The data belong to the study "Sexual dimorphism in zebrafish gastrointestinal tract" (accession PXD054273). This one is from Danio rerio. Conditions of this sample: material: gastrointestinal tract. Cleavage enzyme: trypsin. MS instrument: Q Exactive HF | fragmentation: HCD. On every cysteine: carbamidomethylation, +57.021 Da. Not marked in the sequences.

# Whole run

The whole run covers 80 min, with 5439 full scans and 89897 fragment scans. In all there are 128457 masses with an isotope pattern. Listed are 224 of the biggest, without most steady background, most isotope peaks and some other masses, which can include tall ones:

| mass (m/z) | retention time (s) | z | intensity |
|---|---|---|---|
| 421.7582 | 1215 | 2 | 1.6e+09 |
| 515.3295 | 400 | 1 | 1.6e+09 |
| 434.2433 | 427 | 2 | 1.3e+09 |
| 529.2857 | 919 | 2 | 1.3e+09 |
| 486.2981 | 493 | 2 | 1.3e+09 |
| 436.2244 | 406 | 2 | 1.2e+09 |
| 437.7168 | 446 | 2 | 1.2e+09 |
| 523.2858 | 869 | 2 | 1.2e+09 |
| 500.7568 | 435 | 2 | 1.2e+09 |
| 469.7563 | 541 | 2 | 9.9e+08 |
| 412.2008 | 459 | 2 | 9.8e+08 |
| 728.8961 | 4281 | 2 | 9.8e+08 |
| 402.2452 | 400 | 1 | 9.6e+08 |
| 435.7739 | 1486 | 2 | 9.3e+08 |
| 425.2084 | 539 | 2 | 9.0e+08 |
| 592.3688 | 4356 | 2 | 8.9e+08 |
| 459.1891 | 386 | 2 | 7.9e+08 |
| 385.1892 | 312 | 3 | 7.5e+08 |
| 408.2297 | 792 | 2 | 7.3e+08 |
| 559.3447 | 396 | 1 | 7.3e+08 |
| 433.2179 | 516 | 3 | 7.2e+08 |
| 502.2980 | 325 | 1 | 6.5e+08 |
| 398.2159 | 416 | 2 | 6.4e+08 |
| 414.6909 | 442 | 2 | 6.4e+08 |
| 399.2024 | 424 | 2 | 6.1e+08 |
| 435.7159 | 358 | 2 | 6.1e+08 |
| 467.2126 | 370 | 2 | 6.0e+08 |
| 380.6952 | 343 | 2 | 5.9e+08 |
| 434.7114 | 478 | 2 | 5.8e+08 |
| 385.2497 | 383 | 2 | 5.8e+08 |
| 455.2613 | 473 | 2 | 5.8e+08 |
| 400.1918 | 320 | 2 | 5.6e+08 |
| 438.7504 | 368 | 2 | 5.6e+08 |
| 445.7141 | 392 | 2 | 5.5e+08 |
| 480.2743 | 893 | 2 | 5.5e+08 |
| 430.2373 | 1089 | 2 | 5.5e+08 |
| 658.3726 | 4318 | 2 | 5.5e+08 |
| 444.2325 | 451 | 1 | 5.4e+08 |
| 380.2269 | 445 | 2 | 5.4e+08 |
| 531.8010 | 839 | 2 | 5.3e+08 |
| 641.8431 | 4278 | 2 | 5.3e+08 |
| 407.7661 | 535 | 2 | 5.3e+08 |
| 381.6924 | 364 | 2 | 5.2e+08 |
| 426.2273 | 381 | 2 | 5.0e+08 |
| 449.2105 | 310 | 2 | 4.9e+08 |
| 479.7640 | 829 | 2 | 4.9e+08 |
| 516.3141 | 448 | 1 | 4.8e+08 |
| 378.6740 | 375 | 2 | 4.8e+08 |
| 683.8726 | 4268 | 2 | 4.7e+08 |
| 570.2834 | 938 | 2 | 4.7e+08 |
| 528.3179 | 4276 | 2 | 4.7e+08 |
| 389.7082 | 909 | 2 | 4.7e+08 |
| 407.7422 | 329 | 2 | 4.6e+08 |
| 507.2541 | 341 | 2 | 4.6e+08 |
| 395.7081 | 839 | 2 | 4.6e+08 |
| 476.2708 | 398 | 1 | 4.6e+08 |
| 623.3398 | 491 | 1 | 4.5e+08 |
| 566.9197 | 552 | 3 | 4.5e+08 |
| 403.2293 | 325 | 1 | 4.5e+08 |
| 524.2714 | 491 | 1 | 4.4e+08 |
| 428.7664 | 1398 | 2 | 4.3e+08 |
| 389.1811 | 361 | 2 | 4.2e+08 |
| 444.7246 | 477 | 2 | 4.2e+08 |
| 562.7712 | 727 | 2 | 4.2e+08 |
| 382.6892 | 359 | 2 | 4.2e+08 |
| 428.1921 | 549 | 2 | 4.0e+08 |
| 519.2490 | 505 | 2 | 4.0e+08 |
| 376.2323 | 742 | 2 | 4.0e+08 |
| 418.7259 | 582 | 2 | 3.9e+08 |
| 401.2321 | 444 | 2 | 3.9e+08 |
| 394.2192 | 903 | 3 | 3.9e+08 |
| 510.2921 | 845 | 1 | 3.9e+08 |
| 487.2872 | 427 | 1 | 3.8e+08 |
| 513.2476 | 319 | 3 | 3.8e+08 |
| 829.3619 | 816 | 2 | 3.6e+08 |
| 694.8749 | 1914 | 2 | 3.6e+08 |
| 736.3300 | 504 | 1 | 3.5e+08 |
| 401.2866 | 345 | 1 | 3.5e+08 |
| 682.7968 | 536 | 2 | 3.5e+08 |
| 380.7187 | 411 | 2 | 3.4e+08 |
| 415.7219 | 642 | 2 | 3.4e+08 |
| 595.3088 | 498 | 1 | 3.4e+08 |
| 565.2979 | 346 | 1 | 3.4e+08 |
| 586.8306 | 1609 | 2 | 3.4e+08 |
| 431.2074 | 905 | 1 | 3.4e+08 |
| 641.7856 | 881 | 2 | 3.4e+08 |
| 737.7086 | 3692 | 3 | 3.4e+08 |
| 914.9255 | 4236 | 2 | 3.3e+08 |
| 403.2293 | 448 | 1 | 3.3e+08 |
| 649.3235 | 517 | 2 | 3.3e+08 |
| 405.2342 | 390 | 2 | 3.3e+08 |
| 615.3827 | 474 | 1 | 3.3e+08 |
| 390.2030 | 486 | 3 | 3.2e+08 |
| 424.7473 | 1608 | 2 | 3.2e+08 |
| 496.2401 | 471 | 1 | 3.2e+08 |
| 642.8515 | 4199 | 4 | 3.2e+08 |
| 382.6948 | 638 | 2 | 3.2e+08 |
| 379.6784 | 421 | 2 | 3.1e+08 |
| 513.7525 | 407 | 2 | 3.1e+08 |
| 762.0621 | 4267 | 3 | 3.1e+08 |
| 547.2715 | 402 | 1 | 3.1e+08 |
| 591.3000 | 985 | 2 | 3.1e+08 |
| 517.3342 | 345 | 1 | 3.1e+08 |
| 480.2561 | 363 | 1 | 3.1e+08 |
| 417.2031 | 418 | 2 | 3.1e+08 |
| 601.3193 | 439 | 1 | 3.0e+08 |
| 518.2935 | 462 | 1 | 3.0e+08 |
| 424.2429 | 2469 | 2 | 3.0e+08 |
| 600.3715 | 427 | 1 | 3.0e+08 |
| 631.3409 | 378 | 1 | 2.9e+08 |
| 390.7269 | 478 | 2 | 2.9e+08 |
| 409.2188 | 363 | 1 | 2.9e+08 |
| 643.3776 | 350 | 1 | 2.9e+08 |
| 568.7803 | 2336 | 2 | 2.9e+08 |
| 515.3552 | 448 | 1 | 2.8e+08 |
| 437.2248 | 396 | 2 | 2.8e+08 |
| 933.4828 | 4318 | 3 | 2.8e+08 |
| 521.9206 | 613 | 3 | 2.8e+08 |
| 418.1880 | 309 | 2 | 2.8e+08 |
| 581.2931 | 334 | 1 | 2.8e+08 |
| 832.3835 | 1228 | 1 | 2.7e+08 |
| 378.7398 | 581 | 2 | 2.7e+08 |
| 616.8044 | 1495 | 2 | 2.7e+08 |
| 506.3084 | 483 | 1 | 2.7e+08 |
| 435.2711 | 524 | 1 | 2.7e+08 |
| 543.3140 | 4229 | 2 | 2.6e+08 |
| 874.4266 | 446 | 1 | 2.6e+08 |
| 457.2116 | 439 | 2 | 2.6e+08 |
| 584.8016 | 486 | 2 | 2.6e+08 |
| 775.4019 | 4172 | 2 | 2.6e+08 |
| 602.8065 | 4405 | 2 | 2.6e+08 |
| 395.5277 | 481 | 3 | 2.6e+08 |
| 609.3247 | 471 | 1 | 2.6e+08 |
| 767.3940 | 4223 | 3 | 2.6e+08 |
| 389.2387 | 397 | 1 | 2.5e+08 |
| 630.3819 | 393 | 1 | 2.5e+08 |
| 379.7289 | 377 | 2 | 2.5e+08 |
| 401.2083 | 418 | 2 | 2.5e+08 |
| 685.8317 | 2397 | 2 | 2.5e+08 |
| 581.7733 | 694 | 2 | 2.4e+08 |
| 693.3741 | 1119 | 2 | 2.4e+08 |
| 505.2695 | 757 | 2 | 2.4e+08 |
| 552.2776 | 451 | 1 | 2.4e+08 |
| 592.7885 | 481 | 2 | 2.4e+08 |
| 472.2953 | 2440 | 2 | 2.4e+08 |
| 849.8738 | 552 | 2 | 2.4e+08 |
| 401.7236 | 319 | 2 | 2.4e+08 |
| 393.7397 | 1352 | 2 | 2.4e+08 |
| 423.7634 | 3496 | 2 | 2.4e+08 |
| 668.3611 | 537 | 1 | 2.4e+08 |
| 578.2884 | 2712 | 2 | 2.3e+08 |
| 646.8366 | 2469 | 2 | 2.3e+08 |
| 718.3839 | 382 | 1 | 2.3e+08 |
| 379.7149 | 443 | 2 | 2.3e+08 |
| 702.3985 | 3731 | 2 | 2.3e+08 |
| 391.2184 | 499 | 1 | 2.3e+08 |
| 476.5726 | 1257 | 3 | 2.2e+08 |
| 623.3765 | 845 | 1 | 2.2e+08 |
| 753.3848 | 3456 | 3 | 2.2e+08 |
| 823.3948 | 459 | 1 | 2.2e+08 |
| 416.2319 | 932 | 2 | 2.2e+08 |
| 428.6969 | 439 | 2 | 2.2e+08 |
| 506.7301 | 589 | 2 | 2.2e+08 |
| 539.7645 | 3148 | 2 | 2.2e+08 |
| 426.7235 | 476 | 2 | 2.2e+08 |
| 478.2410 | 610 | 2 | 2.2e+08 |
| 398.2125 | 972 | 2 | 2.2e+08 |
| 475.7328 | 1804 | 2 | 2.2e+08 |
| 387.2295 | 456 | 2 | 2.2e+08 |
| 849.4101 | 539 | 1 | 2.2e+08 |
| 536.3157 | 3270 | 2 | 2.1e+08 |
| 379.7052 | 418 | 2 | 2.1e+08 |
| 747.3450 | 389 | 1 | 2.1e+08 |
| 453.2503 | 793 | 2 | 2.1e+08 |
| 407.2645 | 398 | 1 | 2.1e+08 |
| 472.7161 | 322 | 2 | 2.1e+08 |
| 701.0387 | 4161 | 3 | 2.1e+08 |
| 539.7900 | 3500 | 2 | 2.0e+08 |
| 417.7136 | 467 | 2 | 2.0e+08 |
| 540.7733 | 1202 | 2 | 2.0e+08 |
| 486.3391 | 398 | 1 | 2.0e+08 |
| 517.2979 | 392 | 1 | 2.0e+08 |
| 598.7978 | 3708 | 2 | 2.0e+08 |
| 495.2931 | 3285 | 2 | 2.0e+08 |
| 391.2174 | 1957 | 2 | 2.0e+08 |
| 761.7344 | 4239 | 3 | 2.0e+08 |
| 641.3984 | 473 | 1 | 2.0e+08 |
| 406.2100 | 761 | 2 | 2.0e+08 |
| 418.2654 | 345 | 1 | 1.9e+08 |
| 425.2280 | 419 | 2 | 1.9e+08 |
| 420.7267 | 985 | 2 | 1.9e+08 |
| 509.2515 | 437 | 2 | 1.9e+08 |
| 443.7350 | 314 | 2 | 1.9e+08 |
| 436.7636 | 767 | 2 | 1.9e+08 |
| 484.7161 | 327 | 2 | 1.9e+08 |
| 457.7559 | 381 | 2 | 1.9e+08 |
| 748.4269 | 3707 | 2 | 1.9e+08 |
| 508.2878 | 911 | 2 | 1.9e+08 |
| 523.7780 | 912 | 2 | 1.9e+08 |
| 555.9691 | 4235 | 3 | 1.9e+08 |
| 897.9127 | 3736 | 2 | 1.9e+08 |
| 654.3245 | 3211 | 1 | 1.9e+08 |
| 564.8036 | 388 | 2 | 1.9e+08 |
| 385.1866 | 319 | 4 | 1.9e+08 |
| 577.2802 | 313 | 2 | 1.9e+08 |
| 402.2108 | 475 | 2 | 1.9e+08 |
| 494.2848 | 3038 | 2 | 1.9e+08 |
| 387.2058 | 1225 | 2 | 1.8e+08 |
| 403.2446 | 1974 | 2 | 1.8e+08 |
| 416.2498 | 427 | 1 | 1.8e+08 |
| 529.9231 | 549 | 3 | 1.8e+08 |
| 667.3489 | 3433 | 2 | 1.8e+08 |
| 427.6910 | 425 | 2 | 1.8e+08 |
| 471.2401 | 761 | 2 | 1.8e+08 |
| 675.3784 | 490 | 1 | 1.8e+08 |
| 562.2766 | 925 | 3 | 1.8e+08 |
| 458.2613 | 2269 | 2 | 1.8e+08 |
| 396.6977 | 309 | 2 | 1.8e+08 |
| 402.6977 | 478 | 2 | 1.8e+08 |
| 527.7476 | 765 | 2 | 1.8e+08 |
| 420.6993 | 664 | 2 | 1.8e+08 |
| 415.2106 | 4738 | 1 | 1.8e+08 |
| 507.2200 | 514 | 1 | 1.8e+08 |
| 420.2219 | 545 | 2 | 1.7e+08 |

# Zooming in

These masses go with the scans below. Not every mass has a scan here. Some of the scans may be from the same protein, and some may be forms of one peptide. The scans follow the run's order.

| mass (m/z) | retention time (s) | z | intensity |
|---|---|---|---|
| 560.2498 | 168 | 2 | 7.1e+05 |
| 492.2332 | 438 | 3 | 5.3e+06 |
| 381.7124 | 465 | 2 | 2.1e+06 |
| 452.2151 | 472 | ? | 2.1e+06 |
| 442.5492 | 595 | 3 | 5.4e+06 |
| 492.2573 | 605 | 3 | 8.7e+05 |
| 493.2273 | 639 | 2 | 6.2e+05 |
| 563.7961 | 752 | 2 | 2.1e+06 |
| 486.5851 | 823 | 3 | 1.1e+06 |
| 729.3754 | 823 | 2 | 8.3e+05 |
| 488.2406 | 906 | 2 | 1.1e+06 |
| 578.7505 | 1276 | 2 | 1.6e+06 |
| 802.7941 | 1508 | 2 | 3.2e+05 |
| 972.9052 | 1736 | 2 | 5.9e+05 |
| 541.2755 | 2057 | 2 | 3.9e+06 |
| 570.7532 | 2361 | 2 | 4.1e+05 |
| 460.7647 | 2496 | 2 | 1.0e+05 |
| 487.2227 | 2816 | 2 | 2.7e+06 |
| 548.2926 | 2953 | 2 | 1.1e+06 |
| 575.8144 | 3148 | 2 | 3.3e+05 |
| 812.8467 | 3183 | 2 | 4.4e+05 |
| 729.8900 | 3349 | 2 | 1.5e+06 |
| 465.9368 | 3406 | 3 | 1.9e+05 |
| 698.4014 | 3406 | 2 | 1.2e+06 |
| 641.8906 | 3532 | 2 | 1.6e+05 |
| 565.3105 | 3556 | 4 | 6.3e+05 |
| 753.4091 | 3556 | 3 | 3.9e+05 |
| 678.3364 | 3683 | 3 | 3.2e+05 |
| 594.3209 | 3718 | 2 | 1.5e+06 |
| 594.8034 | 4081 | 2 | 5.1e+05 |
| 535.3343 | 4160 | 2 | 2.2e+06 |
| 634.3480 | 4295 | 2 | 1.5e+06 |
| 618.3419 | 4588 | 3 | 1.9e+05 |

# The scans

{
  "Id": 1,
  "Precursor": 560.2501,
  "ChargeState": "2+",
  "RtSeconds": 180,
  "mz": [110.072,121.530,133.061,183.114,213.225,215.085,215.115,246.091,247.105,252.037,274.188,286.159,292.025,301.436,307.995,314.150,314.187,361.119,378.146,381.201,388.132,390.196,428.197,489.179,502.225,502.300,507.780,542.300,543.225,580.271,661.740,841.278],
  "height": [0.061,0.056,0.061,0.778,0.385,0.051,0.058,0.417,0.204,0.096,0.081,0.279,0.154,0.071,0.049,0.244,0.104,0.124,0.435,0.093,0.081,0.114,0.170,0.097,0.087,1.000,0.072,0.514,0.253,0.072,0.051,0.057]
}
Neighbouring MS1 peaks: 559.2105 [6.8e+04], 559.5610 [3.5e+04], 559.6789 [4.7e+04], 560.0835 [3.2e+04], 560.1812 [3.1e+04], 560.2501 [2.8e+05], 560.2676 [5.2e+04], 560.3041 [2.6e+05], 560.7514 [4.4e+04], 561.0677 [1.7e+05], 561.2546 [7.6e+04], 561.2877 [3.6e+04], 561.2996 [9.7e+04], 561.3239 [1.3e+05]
Ions assigned: y2+ (274.188); b3+ (361.119); b5+ (489.179)
Candidates, best first: {"DNMGAMEPVR": "90%"}
From: S-adenosylmethionine synthase (mat2al, Q1RLT0)

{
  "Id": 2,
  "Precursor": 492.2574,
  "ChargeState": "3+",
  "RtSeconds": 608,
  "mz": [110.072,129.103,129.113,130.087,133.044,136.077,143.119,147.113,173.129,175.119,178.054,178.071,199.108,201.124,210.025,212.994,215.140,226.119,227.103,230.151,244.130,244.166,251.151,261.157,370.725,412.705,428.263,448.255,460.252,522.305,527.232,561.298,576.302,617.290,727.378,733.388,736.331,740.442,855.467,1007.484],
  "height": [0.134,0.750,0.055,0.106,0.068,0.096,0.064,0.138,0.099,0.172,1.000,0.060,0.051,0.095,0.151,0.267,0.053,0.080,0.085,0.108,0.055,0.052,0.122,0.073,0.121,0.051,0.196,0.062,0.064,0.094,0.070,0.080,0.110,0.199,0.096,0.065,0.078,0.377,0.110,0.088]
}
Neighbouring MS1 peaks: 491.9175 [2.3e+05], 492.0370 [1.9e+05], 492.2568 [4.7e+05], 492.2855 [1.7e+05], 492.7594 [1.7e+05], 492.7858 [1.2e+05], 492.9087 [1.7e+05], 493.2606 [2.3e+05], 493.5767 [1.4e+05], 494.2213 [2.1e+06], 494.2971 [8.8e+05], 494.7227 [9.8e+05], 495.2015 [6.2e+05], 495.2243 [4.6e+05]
Ions assigned: y1+ (147.113); y2+ (261.157); y4+ (460.252); y5+ (561.298); y7+ (733.388); b2+ (251.151); b4+ (527.232); y1-H2O+ (129.103); y1-NH3+ (130.087); y2-NH3+ (244.130); b7-H2O++ (412.705); imm. H (110.072)
Candidates, best first: {"IHEM(+15.99)ITTATAQNK isolated at M+1": "90%"}
From: glucuronosyltransferase (ugt2a1, A0A8M1NX95)

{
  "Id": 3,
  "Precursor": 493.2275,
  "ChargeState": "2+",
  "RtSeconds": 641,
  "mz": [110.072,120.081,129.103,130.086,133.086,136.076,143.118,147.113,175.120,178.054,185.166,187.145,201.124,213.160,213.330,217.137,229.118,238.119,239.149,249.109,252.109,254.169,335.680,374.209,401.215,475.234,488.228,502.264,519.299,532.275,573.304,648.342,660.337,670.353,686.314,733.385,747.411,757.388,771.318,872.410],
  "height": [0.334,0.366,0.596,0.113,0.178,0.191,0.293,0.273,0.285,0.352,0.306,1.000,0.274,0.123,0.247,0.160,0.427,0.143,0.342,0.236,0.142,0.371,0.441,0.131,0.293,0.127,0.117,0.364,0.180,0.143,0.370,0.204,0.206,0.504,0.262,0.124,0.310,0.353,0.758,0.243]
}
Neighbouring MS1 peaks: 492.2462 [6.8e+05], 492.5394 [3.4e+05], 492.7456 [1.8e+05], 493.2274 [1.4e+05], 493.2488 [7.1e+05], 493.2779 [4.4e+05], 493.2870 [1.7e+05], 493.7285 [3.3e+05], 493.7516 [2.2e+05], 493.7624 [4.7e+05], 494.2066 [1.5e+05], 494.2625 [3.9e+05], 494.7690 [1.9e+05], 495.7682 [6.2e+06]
Ions assigned: y1+ (147.113); y7+ (771.318); y1-H2O+ (129.103); y1-NH3+ (130.086); a2+ (187.145); imm. Y (136.076)
Candidates, best first: {"TIGYDDSSK": "90%"}
From: S-adenosylmethionine synthase (mat2al, Q1RLT0)
Likely also present: LDSPATPER, 2+, precursor 493.25. Ions: y1+ (175.120); b2+ (229.118); y3+ (401.215); y4+ (502.264); y6+ (670.353); y7+ (757.388); y8+ (872.410)

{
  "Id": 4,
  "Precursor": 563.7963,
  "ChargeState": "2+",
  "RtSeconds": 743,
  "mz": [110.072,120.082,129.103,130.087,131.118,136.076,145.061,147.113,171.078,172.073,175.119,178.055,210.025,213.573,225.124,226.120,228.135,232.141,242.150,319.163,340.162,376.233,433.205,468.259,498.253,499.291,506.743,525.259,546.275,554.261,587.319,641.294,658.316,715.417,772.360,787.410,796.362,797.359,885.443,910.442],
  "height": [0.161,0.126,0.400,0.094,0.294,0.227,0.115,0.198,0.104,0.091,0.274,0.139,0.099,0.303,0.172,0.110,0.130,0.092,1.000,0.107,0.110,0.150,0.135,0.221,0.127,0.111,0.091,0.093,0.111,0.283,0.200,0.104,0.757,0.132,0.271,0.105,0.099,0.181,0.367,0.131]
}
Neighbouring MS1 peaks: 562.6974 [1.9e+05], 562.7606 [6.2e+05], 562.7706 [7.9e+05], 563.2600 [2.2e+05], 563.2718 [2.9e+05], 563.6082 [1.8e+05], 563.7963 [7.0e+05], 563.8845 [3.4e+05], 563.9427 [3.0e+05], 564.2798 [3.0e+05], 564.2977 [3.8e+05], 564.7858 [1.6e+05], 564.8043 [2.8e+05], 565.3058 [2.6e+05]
Ions assigned: y3+ (319.163); y4+ (433.205); y6+ (658.316); y7+ (772.360); y8+ (885.443); b2+ (242.150); y6-NH3+ (641.294); y9-H2O++ (498.253); b2-NH3+ (225.124); int NPQ (340.162); int PQNK (468.259)
Candidates, best first: {"IQINPQNKGD": "99%"}
From: Dolichyl-diphosphooligosaccharide--protein glycosyltransferase subunit DAD1 (dad1, A7E2L0)

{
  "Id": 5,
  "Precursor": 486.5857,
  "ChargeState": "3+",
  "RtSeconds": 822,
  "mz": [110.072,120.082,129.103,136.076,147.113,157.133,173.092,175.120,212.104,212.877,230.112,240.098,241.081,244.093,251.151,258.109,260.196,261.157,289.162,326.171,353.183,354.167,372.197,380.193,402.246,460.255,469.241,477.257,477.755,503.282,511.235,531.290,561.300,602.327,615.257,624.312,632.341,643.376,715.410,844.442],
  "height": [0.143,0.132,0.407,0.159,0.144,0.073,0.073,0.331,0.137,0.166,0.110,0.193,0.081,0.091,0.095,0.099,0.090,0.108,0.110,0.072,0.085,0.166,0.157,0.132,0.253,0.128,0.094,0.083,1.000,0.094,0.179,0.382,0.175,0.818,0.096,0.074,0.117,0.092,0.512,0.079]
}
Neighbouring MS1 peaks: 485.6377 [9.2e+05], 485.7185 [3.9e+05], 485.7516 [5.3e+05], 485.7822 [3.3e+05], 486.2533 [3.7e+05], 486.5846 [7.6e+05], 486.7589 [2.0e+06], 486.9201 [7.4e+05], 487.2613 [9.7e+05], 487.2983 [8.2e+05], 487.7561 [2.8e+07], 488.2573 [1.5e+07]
Ions assigned: y1+ (147.113); y2+ (261.157); y4+ (460.255); y5+ (561.300); y6+ (632.341); b2+ (251.151); b3+ (380.193); b4+ (511.235); b5+ (624.312); y1-H2O+ (129.103); imm. H (110.072)
Candidates, best first: {"IHEMITTATAQNK": "99%"}
From: glucuronosyltransferase (ugt2a1, A0A8M1NX95)

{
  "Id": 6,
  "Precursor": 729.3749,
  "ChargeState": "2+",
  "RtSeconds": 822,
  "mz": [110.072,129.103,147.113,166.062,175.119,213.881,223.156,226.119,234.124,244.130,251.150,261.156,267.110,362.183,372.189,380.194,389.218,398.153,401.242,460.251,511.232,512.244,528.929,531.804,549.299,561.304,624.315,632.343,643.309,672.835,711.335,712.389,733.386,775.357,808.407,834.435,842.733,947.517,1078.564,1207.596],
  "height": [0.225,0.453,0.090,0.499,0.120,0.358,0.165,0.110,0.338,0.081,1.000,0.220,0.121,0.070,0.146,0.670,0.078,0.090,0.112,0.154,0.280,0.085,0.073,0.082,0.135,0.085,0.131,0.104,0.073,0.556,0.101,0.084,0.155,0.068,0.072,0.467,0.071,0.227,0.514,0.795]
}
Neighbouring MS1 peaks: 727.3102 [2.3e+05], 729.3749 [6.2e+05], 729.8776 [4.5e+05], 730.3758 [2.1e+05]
Same neutral mass as scan 5, at another charge and at about the same time. Recurring here: that scan's b3+, b4+, b5+, y1+, y2+, y4+, y5+ and y6+.
Ions assigned: y1+ (147.113); y2+ (261.156); y3+ (389.218); y4+ (460.251); y5+ (561.304); y6+ (632.343); y7+ (733.386); y8+ (834.435); y9+ (947.517); y10+ (1078.564); y11+ (1207.596); y12++ (672.835); b2+ (251.150); b3+ (380.194); b4+ (511.232); b5+ (624.315); y1-H2O+ (129.103); y2-NH3+ (244.130); y3-NH3+ (372.189); b3-H2O+ (362.183); b7-H2O+ (808.407); a2+ (223.156); int HE (267.110); int HEM (398.153); imm. H (110.072)
Candidates, best first: {"IHEMITTATAQNK": "99%"}
From: glucuronosyltransferase (ugt2a1, A0A8M1NX95)

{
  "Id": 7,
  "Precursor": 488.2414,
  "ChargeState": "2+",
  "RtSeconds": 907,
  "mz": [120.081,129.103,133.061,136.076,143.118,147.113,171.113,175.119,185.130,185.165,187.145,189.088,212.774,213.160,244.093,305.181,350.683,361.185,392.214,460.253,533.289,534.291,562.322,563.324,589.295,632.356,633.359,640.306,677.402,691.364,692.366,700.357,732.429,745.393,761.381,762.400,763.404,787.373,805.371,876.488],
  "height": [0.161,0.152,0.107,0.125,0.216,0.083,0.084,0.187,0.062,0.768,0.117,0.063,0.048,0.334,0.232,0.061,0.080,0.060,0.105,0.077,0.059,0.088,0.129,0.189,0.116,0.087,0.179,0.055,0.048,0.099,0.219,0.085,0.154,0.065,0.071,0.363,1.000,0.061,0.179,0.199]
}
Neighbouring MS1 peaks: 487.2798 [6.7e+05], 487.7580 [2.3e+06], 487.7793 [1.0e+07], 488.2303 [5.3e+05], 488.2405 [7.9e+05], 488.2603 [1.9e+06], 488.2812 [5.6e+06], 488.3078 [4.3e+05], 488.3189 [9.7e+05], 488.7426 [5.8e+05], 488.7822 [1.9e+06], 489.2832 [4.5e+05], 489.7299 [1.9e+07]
Ions assigned: y1+ (175.119); y3+ (361.185); y4+ (460.253); y5+ (589.295); y7+ (805.371); b2+ (171.113); a2+ (143.118)
Candidates, best first: {"GLSEEVADR": "90%"}
From: Histidine--tRNA ligase (hars, E9QI36)

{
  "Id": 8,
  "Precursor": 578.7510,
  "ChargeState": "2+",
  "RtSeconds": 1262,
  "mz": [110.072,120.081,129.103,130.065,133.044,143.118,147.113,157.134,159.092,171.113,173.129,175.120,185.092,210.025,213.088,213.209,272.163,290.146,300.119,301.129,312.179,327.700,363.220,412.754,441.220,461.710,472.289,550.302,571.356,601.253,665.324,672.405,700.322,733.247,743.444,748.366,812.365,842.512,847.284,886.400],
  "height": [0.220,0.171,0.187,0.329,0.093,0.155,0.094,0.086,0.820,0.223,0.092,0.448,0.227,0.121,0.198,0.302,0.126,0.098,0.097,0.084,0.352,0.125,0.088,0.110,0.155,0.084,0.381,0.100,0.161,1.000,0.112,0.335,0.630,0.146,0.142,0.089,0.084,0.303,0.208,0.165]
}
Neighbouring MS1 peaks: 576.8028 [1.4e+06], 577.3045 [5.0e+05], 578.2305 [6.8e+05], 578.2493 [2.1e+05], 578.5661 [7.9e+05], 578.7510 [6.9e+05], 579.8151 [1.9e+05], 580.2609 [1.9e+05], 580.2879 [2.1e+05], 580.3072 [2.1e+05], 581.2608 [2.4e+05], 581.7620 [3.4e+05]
Ions assigned: y1+ (175.120); y2+ (290.146); y4+ (550.302); y5+ (665.324); y6+ (812.365); y6-CH4SO+ (748.366); y7-H2O++ (461.710); imm. F (120.081)
Candidates, best first: {"TDQM(+15.99)DFIDR": "90%"}
From: glucuronosyltransferase (ugt2a1, A0A8M1NX95)

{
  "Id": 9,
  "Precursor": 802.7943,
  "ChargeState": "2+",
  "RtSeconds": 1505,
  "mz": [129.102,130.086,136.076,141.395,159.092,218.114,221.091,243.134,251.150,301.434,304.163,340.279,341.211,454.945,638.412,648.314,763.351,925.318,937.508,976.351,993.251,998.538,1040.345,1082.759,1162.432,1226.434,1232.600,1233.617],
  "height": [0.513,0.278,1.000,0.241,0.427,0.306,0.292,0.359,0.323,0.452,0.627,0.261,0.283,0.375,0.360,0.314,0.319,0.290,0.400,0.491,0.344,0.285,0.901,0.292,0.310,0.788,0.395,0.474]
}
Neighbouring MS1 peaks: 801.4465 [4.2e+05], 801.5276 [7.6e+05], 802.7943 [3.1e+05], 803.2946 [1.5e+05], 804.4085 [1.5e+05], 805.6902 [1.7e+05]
Ions assigned: y2+ (304.163); y7+ (925.318); y8+ (1040.345); y9+ (1226.434); b2+ (221.091); y8-CH4SO+ (976.351); y9-CH4SO+ (1162.432); imm. Y (136.076); imm. W (159.092)
Candidates, best first: {"YGGTWDDDM(+15.99)EDER": "90%"}
From: Agrin (agrn, A0A8M9PKT2)

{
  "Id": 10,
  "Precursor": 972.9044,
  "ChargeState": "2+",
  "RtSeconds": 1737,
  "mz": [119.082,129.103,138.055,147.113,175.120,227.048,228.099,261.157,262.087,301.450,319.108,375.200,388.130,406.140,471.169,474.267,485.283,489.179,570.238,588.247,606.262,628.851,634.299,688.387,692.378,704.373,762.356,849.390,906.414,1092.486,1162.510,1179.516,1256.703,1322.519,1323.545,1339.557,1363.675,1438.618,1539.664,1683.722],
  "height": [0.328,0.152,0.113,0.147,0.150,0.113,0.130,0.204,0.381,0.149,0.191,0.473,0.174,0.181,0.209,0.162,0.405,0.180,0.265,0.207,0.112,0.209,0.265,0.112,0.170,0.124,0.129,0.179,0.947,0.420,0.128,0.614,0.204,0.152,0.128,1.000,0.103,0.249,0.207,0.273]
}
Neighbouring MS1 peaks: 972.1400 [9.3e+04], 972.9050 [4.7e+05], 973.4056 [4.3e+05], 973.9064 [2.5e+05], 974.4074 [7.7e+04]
Ions assigned: y1+ (147.113); y2+ (261.157); y3+ (375.200); y4+ (474.267); y5+ (634.299); y6+ (762.356); y7+ (849.390); y8+ (906.414); y9+ (1092.486); y10+ (1179.516); y11+ (1339.557); y12+ (1438.618); y13+ (1539.664); y15+ (1683.722); b2+ (262.087); b3+ (319.108); b4+ (406.140); b6+ (606.262); y1-H2O+ (129.103); y10-NH3+ (1162.510); y11-NH3+ (1322.519); b4-H2O+ (388.130); b5-H2O+ (489.179); b6-H2O+ (588.247)
Candidates, best first: {"TCGSTVCSWGSQCVNNK": "99%"}
From: Agrin (agrn, A0A8M9PKT2)

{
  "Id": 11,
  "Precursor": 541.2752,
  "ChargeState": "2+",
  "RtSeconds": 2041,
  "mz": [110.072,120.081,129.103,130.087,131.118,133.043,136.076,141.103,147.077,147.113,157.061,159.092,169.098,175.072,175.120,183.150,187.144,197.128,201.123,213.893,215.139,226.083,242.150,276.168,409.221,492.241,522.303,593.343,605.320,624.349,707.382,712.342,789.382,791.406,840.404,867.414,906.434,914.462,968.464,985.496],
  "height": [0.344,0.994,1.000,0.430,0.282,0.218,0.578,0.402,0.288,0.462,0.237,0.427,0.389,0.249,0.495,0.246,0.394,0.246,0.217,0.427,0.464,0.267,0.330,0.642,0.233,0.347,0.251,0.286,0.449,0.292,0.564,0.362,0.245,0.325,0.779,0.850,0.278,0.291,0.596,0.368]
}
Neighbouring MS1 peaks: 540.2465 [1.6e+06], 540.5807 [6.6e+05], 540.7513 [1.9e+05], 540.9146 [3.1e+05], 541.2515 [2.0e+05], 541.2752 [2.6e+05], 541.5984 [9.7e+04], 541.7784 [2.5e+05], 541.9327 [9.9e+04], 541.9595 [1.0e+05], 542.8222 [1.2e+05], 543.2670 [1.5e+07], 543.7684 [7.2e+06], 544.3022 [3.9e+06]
Ions assigned: y1+ (175.120); y3+ (409.221); y4+ (522.303); y5+ (593.343); y6+ (707.382); y7+ (867.414); y8+ (968.464); b2+ (215.139); b2-H2O+ (197.128); a2+ (187.144); imm. F (120.081); imm. C(cam) (133.043)
Candidates, best first: {"ITCNALFSR": "99%"}
From: glucuronosyltransferase (ugt2a1, A0A8M1NX95)

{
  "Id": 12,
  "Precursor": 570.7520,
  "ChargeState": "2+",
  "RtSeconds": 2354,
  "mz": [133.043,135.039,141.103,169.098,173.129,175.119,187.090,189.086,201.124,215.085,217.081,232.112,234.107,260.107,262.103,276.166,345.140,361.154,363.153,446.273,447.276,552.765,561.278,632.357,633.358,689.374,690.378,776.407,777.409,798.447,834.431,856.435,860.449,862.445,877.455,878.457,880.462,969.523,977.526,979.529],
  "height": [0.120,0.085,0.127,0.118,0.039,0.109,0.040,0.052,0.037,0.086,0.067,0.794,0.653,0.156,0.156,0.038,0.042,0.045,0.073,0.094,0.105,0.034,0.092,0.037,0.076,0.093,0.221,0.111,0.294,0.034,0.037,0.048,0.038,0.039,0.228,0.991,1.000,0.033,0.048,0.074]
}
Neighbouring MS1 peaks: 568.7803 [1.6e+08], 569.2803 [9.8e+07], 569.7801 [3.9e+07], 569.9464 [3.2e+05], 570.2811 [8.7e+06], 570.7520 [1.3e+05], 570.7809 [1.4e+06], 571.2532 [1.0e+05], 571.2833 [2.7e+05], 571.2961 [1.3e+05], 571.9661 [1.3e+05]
Ions assigned: y1+ (175.119); b2+ (217.081); b3+ (345.140); a2+ (189.086)
Candidates, best first: {"TDQMDFIDR": "90%"}
From: glucuronosyltransferase (ugt2a1, A0A8M1NX95)

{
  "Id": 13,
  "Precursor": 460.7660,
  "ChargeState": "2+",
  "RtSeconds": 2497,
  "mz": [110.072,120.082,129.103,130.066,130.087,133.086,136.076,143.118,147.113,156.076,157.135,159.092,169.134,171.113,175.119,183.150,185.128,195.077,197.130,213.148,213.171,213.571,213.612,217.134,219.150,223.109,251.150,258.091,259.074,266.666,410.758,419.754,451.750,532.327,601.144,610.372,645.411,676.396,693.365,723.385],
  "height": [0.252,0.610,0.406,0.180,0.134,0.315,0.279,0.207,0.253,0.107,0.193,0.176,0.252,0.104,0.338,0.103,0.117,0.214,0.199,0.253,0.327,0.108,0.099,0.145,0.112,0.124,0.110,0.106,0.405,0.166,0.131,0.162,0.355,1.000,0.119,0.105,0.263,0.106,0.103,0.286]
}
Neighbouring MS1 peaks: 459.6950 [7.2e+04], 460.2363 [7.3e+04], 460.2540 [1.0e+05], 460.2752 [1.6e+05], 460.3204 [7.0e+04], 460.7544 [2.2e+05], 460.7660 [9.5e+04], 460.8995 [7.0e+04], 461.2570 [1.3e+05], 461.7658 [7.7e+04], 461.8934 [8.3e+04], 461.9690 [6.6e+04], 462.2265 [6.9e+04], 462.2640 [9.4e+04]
Ions assigned: no assignments
Candidates, best first: unassigned

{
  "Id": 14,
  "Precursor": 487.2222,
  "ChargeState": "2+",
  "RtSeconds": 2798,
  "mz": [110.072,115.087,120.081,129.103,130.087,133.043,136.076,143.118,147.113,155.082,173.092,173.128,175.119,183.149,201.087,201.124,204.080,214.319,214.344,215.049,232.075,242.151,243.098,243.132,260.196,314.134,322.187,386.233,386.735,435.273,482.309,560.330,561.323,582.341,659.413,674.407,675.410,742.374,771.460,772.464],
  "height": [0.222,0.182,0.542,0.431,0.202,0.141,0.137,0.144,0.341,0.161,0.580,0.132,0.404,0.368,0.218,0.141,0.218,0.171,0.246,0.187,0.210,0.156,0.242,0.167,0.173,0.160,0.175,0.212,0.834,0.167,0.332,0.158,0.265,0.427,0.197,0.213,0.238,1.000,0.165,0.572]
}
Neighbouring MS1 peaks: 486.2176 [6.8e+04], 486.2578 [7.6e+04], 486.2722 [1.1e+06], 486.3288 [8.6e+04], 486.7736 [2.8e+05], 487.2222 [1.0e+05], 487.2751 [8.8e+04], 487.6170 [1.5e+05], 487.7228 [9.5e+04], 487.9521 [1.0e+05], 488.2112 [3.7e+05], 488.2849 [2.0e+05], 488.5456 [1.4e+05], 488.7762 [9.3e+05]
Ions assigned: y1+ (175.119); y2+ (322.187); y3+ (435.273); y4+ (582.341); y5+ (742.374); b2+ (232.075); a2+ (204.080); imm. F (120.081); imm. C(cam) (133.043)
Candidates, best first: {"ACCFLFR": "99%"}
From: glucuronosyltransferase (ugt2a1, A0A8M1NX95)

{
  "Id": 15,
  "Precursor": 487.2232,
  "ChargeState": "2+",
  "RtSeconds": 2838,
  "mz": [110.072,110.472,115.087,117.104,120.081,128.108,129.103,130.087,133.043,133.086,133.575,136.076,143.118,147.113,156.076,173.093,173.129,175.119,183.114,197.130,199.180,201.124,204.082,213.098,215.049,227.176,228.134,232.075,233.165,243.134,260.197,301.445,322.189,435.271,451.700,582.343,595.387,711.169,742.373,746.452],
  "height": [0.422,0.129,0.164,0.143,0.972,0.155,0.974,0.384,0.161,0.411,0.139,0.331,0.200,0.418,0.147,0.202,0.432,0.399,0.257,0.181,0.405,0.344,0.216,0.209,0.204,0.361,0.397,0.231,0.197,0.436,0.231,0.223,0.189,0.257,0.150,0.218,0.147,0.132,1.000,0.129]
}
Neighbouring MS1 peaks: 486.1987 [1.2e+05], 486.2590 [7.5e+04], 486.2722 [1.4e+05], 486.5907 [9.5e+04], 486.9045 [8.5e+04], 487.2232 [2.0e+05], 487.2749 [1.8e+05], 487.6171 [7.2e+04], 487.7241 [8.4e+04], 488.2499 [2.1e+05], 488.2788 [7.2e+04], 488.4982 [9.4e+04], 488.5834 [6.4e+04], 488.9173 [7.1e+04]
Same precursor as scan 14. Recurring here: scan 14's b2+, y1+, y2+, y3+, y4+ and y5+.
Ions assigned: y1+ (175.119); y2+ (322.189); y3+ (435.271); y4+ (582.343); y5+ (742.373); y6++ (451.700); b2+ (232.075); a2+ (204.082); imm. F (120.081); imm. C(cam) (133.043)
Candidates, best first: {"ACCFLFR": "99%"}
From: glucuronosyltransferase (ugt2a1, A0A8M1NX95)

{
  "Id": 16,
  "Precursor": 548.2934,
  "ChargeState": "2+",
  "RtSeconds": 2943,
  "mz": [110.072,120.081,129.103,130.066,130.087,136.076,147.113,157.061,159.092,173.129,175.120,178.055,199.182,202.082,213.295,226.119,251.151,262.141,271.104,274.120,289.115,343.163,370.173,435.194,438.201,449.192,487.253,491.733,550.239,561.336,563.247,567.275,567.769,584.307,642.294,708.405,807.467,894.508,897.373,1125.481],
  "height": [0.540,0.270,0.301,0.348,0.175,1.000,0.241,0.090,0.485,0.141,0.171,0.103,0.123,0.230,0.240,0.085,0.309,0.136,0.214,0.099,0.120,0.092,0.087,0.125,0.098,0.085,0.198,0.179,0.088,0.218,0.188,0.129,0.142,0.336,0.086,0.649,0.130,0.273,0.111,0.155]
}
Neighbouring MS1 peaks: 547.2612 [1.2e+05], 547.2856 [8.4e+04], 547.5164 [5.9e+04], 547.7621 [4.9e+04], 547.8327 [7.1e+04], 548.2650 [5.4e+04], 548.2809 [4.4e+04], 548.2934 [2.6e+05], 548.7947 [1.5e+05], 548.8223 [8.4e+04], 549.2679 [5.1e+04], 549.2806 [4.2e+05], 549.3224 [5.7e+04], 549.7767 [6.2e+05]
Ions assigned: y1+ (175.120); y5+ (561.336); y6+ (708.405); y7+ (807.467); y8+ (894.508); b2+ (202.082); b3+ (289.115); b3-H2O+ (271.104); b4-H2O+ (370.173); imm. F (120.081)
Candidates, best first: {"SNSVFSVISR": "99%"}
From: Dolichyl-diphosphooligosaccharide--protein glycosyltransferase subunit DAD1 (dad1, A7E2L0)

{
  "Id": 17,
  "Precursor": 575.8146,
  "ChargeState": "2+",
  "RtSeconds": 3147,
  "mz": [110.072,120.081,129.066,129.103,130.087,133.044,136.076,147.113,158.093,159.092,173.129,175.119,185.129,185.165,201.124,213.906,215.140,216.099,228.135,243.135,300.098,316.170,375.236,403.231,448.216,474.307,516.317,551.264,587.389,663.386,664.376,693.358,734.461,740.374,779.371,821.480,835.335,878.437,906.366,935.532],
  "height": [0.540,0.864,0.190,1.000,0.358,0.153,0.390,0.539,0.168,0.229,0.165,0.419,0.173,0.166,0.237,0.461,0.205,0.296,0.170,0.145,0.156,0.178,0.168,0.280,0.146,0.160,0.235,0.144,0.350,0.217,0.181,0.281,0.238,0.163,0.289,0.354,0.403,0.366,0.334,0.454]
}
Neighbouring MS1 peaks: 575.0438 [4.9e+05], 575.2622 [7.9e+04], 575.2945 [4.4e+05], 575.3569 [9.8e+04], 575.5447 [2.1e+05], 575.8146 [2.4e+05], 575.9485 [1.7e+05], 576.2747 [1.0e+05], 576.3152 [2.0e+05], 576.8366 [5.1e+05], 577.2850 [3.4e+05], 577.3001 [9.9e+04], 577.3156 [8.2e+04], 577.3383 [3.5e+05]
Ions assigned: y1+ (175.119); y3+ (375.236); y4+ (474.307); y5+ (587.389); y6+ (734.461); y7+ (821.480); y8+ (935.532); b2+ (216.099); y1-NH3+ (158.093); imm. F (120.081)
Candidates, best first: {"TNNSFLVSLR": "99%"}
From: Uncharacterized protein isoform X1 (si:ch73-15n24.1, A0AB32TCK7)

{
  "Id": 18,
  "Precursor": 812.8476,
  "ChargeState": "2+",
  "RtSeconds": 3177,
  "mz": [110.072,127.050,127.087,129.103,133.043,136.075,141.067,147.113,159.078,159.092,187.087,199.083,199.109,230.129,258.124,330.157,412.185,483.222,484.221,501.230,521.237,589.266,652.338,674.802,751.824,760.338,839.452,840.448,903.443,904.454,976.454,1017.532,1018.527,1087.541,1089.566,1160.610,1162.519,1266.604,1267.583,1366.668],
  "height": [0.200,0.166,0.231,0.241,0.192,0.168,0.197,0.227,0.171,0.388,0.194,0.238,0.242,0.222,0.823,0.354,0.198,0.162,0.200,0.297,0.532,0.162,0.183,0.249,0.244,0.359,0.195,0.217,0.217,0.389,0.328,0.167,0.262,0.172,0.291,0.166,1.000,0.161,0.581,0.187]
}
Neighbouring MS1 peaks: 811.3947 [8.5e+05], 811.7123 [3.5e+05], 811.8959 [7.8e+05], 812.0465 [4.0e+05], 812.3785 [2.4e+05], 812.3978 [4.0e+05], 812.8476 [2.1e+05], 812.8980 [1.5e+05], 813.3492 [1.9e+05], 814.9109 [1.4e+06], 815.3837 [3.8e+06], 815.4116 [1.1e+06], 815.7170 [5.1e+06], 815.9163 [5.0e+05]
Ions assigned: no assignments
Candidates, best first: no peptide assigned

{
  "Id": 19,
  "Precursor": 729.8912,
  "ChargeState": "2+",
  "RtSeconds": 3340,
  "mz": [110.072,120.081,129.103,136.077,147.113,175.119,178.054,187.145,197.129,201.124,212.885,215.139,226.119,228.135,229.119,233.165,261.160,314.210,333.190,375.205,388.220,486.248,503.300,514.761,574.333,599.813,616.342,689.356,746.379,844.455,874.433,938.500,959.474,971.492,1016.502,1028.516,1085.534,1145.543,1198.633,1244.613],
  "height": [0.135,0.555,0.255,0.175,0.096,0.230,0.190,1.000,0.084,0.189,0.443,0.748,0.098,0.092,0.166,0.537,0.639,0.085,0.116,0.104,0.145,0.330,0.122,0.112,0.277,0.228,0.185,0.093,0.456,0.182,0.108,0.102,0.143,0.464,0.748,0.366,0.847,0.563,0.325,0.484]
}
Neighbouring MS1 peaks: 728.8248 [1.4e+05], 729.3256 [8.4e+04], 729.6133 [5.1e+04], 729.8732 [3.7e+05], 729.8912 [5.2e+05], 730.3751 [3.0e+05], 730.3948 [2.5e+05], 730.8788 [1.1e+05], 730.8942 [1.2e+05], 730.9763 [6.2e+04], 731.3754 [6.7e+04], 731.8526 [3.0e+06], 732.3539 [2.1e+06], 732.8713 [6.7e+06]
Ions assigned: y1+ (175.119); y3+ (333.190); y5+ (503.300); y6+ (574.333); y7+ (689.356); y8+ (746.379); y9+ (874.433); y10+ (971.492); y10++ (486.248); y11+ (1028.516); y11++ (514.761); y12+ (1085.534); y13+ (1198.633); y13++ (599.813); b2+ (261.160); a2+ (233.165); int LT-CO (187.145); int LT-H2O (197.129); int LT (215.139); int PQ (226.119); int LGG (228.135); imm. F (120.081)
Candidates, best first: {"FLLGGPQGDAGLTGR": "99%"}
From: S-adenosylmethionine synthase (mat2al, Q1RLT0)

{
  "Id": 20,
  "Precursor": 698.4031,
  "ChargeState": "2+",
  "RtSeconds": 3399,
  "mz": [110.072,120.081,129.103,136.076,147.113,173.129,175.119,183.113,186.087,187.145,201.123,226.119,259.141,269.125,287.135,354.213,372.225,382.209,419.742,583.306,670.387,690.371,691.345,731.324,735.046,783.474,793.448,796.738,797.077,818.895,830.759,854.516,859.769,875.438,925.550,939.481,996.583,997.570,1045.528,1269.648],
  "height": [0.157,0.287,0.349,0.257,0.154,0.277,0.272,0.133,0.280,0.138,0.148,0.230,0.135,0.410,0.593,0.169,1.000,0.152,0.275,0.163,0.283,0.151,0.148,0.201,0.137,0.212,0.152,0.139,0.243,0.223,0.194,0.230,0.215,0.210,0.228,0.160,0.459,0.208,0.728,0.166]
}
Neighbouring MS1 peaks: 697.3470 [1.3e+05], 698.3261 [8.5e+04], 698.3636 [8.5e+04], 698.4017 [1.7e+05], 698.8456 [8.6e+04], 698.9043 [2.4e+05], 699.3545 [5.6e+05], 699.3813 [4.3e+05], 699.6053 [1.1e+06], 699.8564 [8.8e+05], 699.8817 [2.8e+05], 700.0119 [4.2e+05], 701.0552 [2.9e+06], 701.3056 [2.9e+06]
Ions assigned: y1+ (147.113); y3+ (372.225); y6+ (670.387); y7+ (783.474); y8+ (854.516); y9+ (925.550); y10+ (996.583); b2+ (186.087); b3+ (287.135); y1-H2O+ (129.103); y3-H2O+ (354.213); b3-H2O+ (269.125); b4-H2O+ (382.209); a3+ (259.141); int PQ (226.119)
Candidates, best first: {"ANTIAAALGQIPQK": "99%"}
From: glucuronosyltransferase (ugt2a1, A0A8M1NX95)

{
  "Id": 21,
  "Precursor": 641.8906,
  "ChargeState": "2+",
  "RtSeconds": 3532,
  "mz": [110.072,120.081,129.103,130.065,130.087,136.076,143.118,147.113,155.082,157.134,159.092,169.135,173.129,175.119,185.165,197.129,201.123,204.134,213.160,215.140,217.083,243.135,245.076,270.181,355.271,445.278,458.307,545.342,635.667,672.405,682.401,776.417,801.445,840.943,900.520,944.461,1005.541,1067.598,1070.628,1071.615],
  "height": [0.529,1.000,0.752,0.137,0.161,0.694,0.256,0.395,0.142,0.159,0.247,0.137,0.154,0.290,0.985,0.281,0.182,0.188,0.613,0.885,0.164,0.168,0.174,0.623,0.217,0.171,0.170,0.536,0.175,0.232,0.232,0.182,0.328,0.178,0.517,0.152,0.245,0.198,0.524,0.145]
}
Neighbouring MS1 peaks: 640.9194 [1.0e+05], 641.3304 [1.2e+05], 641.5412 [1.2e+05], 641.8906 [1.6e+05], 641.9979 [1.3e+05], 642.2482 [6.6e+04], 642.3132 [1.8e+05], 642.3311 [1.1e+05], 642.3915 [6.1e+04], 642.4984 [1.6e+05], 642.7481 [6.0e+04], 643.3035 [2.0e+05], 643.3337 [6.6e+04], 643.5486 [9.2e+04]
Ions assigned: y1+ (147.113); y2+ (204.134); y5+ (445.278); y8+ (672.405); y9+ (801.445); y10+ (900.520); y12+ (1070.628); b2+ (213.160); b3+ (270.181); y1-H2O+ (129.103); y1-NH3+ (130.087); a2+ (185.165)
Candidates, best first: {"IVGIVEAGVGAIGK": "99%"}
From: Uncharacterized protein isoform X1 (si:ch73-15n24.1, A0AB32TCK7)

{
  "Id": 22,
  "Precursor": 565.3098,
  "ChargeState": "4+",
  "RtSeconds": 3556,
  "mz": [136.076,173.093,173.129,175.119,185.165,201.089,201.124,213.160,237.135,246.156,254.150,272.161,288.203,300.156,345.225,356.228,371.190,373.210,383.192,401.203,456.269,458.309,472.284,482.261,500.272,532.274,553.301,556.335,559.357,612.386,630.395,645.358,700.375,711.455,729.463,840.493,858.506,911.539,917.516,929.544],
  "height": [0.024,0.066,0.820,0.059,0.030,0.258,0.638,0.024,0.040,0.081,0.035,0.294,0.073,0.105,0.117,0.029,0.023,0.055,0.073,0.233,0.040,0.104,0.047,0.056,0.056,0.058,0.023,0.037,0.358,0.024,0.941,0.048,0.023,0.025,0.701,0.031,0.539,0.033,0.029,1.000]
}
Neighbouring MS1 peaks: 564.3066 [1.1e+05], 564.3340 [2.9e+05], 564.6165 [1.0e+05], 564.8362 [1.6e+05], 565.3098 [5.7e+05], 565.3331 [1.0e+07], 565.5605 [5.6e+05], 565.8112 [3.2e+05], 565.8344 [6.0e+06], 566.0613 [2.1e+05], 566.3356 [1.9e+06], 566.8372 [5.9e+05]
Ions assigned: y1+ (175.119); y2+ (288.203); y4+ (532.274); y5+ (645.358); b2+ (237.135); b13++ (700.375)
Candidates, best first: {"VHTVVISVQHSPDITLEDIR": "90%"}
From: S-adenosylmethionine synthase (mat2al, Q1RLT0)
Likely also present: SLAEVATLVAR, 2+, precursor 565.33. Ions: b2+ (201.124); y2+ (246.156); b3+ (272.161); y3+ (345.225); b4+ (401.203); y4+ (458.309); b5+ (500.272); y5+ (559.357); y6+ (630.395); y7+ (729.463); y8+ (858.506); y9+ (929.544)

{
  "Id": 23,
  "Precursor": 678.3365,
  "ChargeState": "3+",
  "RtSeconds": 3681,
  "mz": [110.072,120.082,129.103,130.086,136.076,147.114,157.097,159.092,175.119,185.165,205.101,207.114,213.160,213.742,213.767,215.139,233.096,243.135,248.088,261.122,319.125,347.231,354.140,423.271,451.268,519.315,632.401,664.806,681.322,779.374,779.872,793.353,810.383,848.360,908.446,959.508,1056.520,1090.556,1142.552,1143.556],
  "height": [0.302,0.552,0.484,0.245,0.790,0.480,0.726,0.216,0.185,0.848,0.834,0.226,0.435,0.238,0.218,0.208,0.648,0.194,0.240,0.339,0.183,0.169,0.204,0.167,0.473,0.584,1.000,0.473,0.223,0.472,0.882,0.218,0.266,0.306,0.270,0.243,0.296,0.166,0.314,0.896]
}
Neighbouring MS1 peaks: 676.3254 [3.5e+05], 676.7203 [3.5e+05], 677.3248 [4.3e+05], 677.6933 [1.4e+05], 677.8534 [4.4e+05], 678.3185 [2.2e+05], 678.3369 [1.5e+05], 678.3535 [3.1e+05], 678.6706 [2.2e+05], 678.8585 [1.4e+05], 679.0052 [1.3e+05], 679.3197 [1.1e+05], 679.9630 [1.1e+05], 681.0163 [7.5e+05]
Ions assigned: y1+ (147.114); y3+ (347.231); y5+ (519.315); y6+ (632.401); b6+ (848.360); y1-H2O+ (129.103); y1-NH3+ (130.086); int THD (354.140); imm. H (110.072); imm. Y (136.076); imm. W (159.092)
Candidates, best first: {"YW(+31.99)THDLPNDNIITASLK": "35%"}
From: glucuronosyltransferase (ugt2a1, A0A8M1NX95), if the peptide is right

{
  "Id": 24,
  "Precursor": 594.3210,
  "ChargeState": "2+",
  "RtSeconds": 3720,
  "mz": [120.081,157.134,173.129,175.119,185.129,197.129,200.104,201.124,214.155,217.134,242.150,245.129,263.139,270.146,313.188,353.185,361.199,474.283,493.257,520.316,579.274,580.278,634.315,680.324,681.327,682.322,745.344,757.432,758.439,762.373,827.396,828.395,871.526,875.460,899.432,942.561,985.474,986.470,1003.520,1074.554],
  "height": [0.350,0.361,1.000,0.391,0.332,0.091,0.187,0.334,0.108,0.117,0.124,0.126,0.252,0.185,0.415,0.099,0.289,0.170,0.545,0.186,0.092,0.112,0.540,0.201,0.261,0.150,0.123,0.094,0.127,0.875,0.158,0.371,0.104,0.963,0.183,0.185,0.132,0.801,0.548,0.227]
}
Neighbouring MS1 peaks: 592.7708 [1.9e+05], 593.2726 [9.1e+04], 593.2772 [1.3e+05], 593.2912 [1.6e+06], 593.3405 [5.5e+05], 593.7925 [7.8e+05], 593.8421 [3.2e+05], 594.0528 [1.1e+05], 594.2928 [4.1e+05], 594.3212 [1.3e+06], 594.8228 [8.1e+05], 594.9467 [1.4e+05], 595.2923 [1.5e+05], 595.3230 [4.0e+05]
Ions assigned: y1+ (175.119); y2+ (361.199); y3+ (474.283); y4+ (634.315); y5+ (762.373); y6+ (875.460); y7+ (1003.520); y8+ (1074.554); b2+ (185.129); b3+ (313.188); y5-NH3+ (745.344); a2+ (157.134); int AQ (200.104); int QL-CO (214.155); int QL (242.150)
Candidates, best first: {"LAQLQCLWR": "99%"}
From: Solute carrier family 66 member 3 (slc66a3, Q66I89)

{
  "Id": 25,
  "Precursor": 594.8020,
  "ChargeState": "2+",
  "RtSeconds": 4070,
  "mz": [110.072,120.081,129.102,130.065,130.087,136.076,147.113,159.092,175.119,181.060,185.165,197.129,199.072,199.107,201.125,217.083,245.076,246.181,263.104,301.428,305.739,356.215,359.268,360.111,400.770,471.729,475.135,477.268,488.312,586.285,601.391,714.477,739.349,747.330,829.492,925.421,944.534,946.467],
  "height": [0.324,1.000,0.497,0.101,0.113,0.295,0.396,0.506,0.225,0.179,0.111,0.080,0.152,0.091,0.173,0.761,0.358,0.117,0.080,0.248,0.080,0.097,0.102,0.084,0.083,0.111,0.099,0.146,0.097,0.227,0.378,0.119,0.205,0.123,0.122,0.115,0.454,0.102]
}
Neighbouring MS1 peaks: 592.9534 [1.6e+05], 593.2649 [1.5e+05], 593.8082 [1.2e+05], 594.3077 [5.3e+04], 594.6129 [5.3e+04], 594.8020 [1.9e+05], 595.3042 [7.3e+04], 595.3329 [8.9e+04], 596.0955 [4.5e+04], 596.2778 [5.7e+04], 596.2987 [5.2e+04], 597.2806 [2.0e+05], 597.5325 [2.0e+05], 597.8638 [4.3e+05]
Ions assigned: y1+ (147.113); y2+ (246.181); y3+ (359.268); y4+ (488.312); y5+ (601.391); y6+ (714.477); y7+ (829.492); y8+ (944.534); b2+ (245.076); b3+ (360.111); b4+ (475.135); y1-H2O+ (129.102); y1-NH3+ (130.087); b8-H2O+ (925.421); a2+ (217.083); parent-NH3++ (586.285)
Candidates, best first: {"DEDDLLEIVK": "99%"}
From: S-adenosylmethionine synthase (mat2al, Q1RLT0)

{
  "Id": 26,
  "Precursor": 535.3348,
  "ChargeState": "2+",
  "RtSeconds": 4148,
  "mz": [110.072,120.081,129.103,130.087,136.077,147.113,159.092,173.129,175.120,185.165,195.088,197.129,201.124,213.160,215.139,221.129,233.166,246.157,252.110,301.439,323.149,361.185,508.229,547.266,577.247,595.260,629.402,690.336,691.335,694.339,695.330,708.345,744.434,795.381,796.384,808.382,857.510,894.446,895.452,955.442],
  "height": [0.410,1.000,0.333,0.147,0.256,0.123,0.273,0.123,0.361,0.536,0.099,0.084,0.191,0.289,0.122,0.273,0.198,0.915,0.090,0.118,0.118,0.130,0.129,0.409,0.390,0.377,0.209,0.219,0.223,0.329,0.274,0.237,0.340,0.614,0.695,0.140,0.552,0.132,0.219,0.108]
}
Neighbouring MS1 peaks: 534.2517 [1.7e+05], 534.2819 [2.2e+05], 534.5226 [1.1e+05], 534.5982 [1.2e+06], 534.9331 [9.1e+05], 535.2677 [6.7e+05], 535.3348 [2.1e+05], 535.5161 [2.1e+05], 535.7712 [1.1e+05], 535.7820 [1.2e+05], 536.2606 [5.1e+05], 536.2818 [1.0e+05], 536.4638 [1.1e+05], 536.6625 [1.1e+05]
Ions assigned: y1+ (175.120); y5+ (629.402); y6+ (744.434); y7+ (857.510); b2+ (213.160); a2+ (185.165)
Candidates, best first: {"VILDVLIER": "99%"}
From: glucuronosyltransferase (ugt2a1, A0A8M1NX95)
Likely also present: GHGAGGASIVTFWDAR, 3+, precursor 534.60. Ions: b2+ (195.088); y2+ (246.157); b3+ (252.110); b4+ (323.149); y3+ (361.185); b7+ (508.229); y4+ (547.266); b8+ (595.260); b9+ (708.345); y6+ (795.381); y7+ (894.446)

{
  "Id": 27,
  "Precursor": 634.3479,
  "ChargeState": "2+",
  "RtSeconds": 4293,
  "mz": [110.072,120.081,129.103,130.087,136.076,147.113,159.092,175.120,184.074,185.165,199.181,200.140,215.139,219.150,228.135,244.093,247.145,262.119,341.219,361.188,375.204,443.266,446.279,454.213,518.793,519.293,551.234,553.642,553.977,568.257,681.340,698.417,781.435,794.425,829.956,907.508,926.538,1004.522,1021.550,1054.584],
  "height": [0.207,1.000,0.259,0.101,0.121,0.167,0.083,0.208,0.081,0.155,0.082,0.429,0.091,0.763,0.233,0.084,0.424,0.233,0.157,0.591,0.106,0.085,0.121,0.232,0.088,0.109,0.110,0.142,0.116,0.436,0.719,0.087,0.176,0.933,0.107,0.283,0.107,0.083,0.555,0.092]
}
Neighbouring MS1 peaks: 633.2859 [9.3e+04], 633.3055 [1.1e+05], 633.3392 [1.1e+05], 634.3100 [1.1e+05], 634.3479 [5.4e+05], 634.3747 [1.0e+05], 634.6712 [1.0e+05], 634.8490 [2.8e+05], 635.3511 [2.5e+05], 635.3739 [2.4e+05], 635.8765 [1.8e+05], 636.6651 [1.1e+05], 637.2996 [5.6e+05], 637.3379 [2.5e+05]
Ions assigned: y1+ (147.113); y3+ (454.213); y4+ (568.257); y5+ (681.340); y6+ (794.425); y7+ (907.508); y8+ (1021.550); b2+ (247.145); b3+ (361.188); y1-H2O+ (129.103); y1-NH3+ (130.087); y4-NH3+ (551.234); y8-NH3+ (1004.522); a2+ (219.150); int NI-CO (200.140); int NI (228.135); int FN (262.119); int NII (341.219); int FNI (375.204); imm. F (120.081)
Candidates, best first: {"VFNIIINCFK": "99%"}
From: Histidine--tRNA ligase (hars, E9QI36)

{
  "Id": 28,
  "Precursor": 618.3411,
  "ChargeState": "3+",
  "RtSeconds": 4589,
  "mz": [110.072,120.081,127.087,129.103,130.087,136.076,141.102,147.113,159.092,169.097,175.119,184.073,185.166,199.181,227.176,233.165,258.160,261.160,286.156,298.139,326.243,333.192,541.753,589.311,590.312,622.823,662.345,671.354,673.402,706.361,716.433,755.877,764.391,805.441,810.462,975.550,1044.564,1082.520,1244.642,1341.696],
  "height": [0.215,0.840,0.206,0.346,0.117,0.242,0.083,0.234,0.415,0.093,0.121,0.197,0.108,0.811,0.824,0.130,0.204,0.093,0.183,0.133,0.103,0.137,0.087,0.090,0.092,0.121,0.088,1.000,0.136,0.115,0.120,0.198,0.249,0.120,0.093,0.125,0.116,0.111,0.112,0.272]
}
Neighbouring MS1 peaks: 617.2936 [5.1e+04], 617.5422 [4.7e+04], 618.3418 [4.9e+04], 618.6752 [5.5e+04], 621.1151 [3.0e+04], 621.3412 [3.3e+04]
Ions assigned: y1+ (147.113); y5+ (673.402); y6+ (810.462); y8+ (1044.564); y10+ (1244.642); y10++ (622.823); y11+ (1341.696); y11++ (671.354); y12++ (764.391); b2+ (227.176); b3+ (326.243); y1-H2O+ (129.103); y1-NH3+ (130.087); y11-H2O++ (662.345); y12-NH3++ (755.877); a2+ (199.181); int PA-CO (141.102); int PA (169.097); int VW-CO (258.160); int VW (286.156); int PAE (298.139); imm. H (110.072); imm. F (120.081); imm. W (159.092)
Candidates, best first: {"ILVWPAEFSHWLNIK": "99%"}
From: glucuronosyltransferase (ugt2a1, A0A8M1NX95)

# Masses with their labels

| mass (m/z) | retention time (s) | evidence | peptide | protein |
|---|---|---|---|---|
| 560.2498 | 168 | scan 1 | DNMGAMEPVR | mat2al |
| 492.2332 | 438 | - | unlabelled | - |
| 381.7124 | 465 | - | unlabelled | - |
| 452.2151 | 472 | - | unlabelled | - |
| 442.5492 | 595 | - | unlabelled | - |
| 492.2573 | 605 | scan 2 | IHEM(+15.99)ITTATAQNK isolated at M+1 | ugt2a1 |
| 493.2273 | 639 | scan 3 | TIGYDDSSK | mat2al |
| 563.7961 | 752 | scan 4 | IQINPQNKGD | dad1 |
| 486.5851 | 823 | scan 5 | IHEMITTATAQNK | ugt2a1 |
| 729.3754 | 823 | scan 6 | IHEMITTATAQNK | ugt2a1 |
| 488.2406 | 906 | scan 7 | GLSEEVADR | hars |
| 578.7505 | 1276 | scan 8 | TDQM(+15.99)DFIDR | ugt2a1 |
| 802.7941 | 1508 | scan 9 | YGGTWDDDM(+15.99)EDER | agrn |
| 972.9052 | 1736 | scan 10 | TCGSTVCSWGSQCVNNK | agrn |
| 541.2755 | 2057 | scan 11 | ITCNALFSR | ugt2a1 |
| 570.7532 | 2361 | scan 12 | TDQMDFIDR | ugt2a1 |
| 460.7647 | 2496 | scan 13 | unlabelled | - |
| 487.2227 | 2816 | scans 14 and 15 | ACCFLFR | ugt2a1 |
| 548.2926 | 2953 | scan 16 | SNSVFSVISR | dad1 |
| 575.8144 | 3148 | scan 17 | TNNSFLVSLR | si:ch73-15n24.1 |
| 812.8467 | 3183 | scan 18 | unlabelled | - |
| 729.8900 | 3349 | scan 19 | FLLGGPQGDAGLTGR | mat2al |
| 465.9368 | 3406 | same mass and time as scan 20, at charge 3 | ANTIAAALGQIPQK | ugt2a1 |
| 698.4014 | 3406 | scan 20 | ANTIAAALGQIPQK | ugt2a1 |
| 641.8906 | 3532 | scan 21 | IVGIVEAGVGAIGK | si:ch73-15n24.1 |
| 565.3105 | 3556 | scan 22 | VHTVVISVQHSPDITLEDIR | mat2al |
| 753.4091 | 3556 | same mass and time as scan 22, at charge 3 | VHTVVISVQHSPDITLEDIR | mat2al |
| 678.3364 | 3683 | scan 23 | YW(+31.99)THDLPNDNIITASLK (only a guess) | ugt2a1, if the peptide is right |
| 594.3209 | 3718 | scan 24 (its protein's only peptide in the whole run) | LAQLQCLWR | slc66a3 (rests on one peptide) |
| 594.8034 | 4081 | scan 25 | DEDDLLEIVK | mat2al |
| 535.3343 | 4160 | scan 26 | VILDVLIER | ugt2a1 |
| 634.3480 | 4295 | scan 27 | VFNIIINCFK | hars |
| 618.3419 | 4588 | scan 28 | ILVWPAEFSHWLNIK | ugt2a1 |

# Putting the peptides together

- Scans 1, 3, 19, 22 and 25: 5 peptides of S-adenosylmethionine synthase (mat2al, Q1RLT0). These scans cover residues 84-92, 185-214, 245-259 and 336-345 of its 390 residues.
- Scans 2, 5, 6, 8, 11, 12, 14, 15, 20, 26 and 28: 7 peptides of glucuronosyltransferase (ugt2a1, A0A8M1NX95). These scans cover residues 29-52, 116-137, 206-214, 325-338 and 515-521 of its 539 residues. Scan 23 may belong here too.
- Scans 4 and 16: 2 peptides of Dolichyl-diphosphooligosaccharide--protein glycosyltransferase subunit DAD1 (dad1, A7E2L0). These scans cover residues 2-11 and 75-84 of its 113 residues.
- Scans 7 and 27: 2 peptides of Histidine--tRNA ligase (hars, E9QI36). These scans cover residues 76-85 and 258-266 of its 513 residues.
- Scans 9 and 10: 2 peptides of Agrin (agrn, A0A8M9PKT2). These scans cover residues 608-624 and 695-707 of its 2056 residues.
- Scans 17 and 21: 2 peptides of Uncharacterized protein isoform X1 (si:ch73-15n24.1, A0AB32TCK7). These scans cover residues 173-186 and 218-227 of its 617 residues.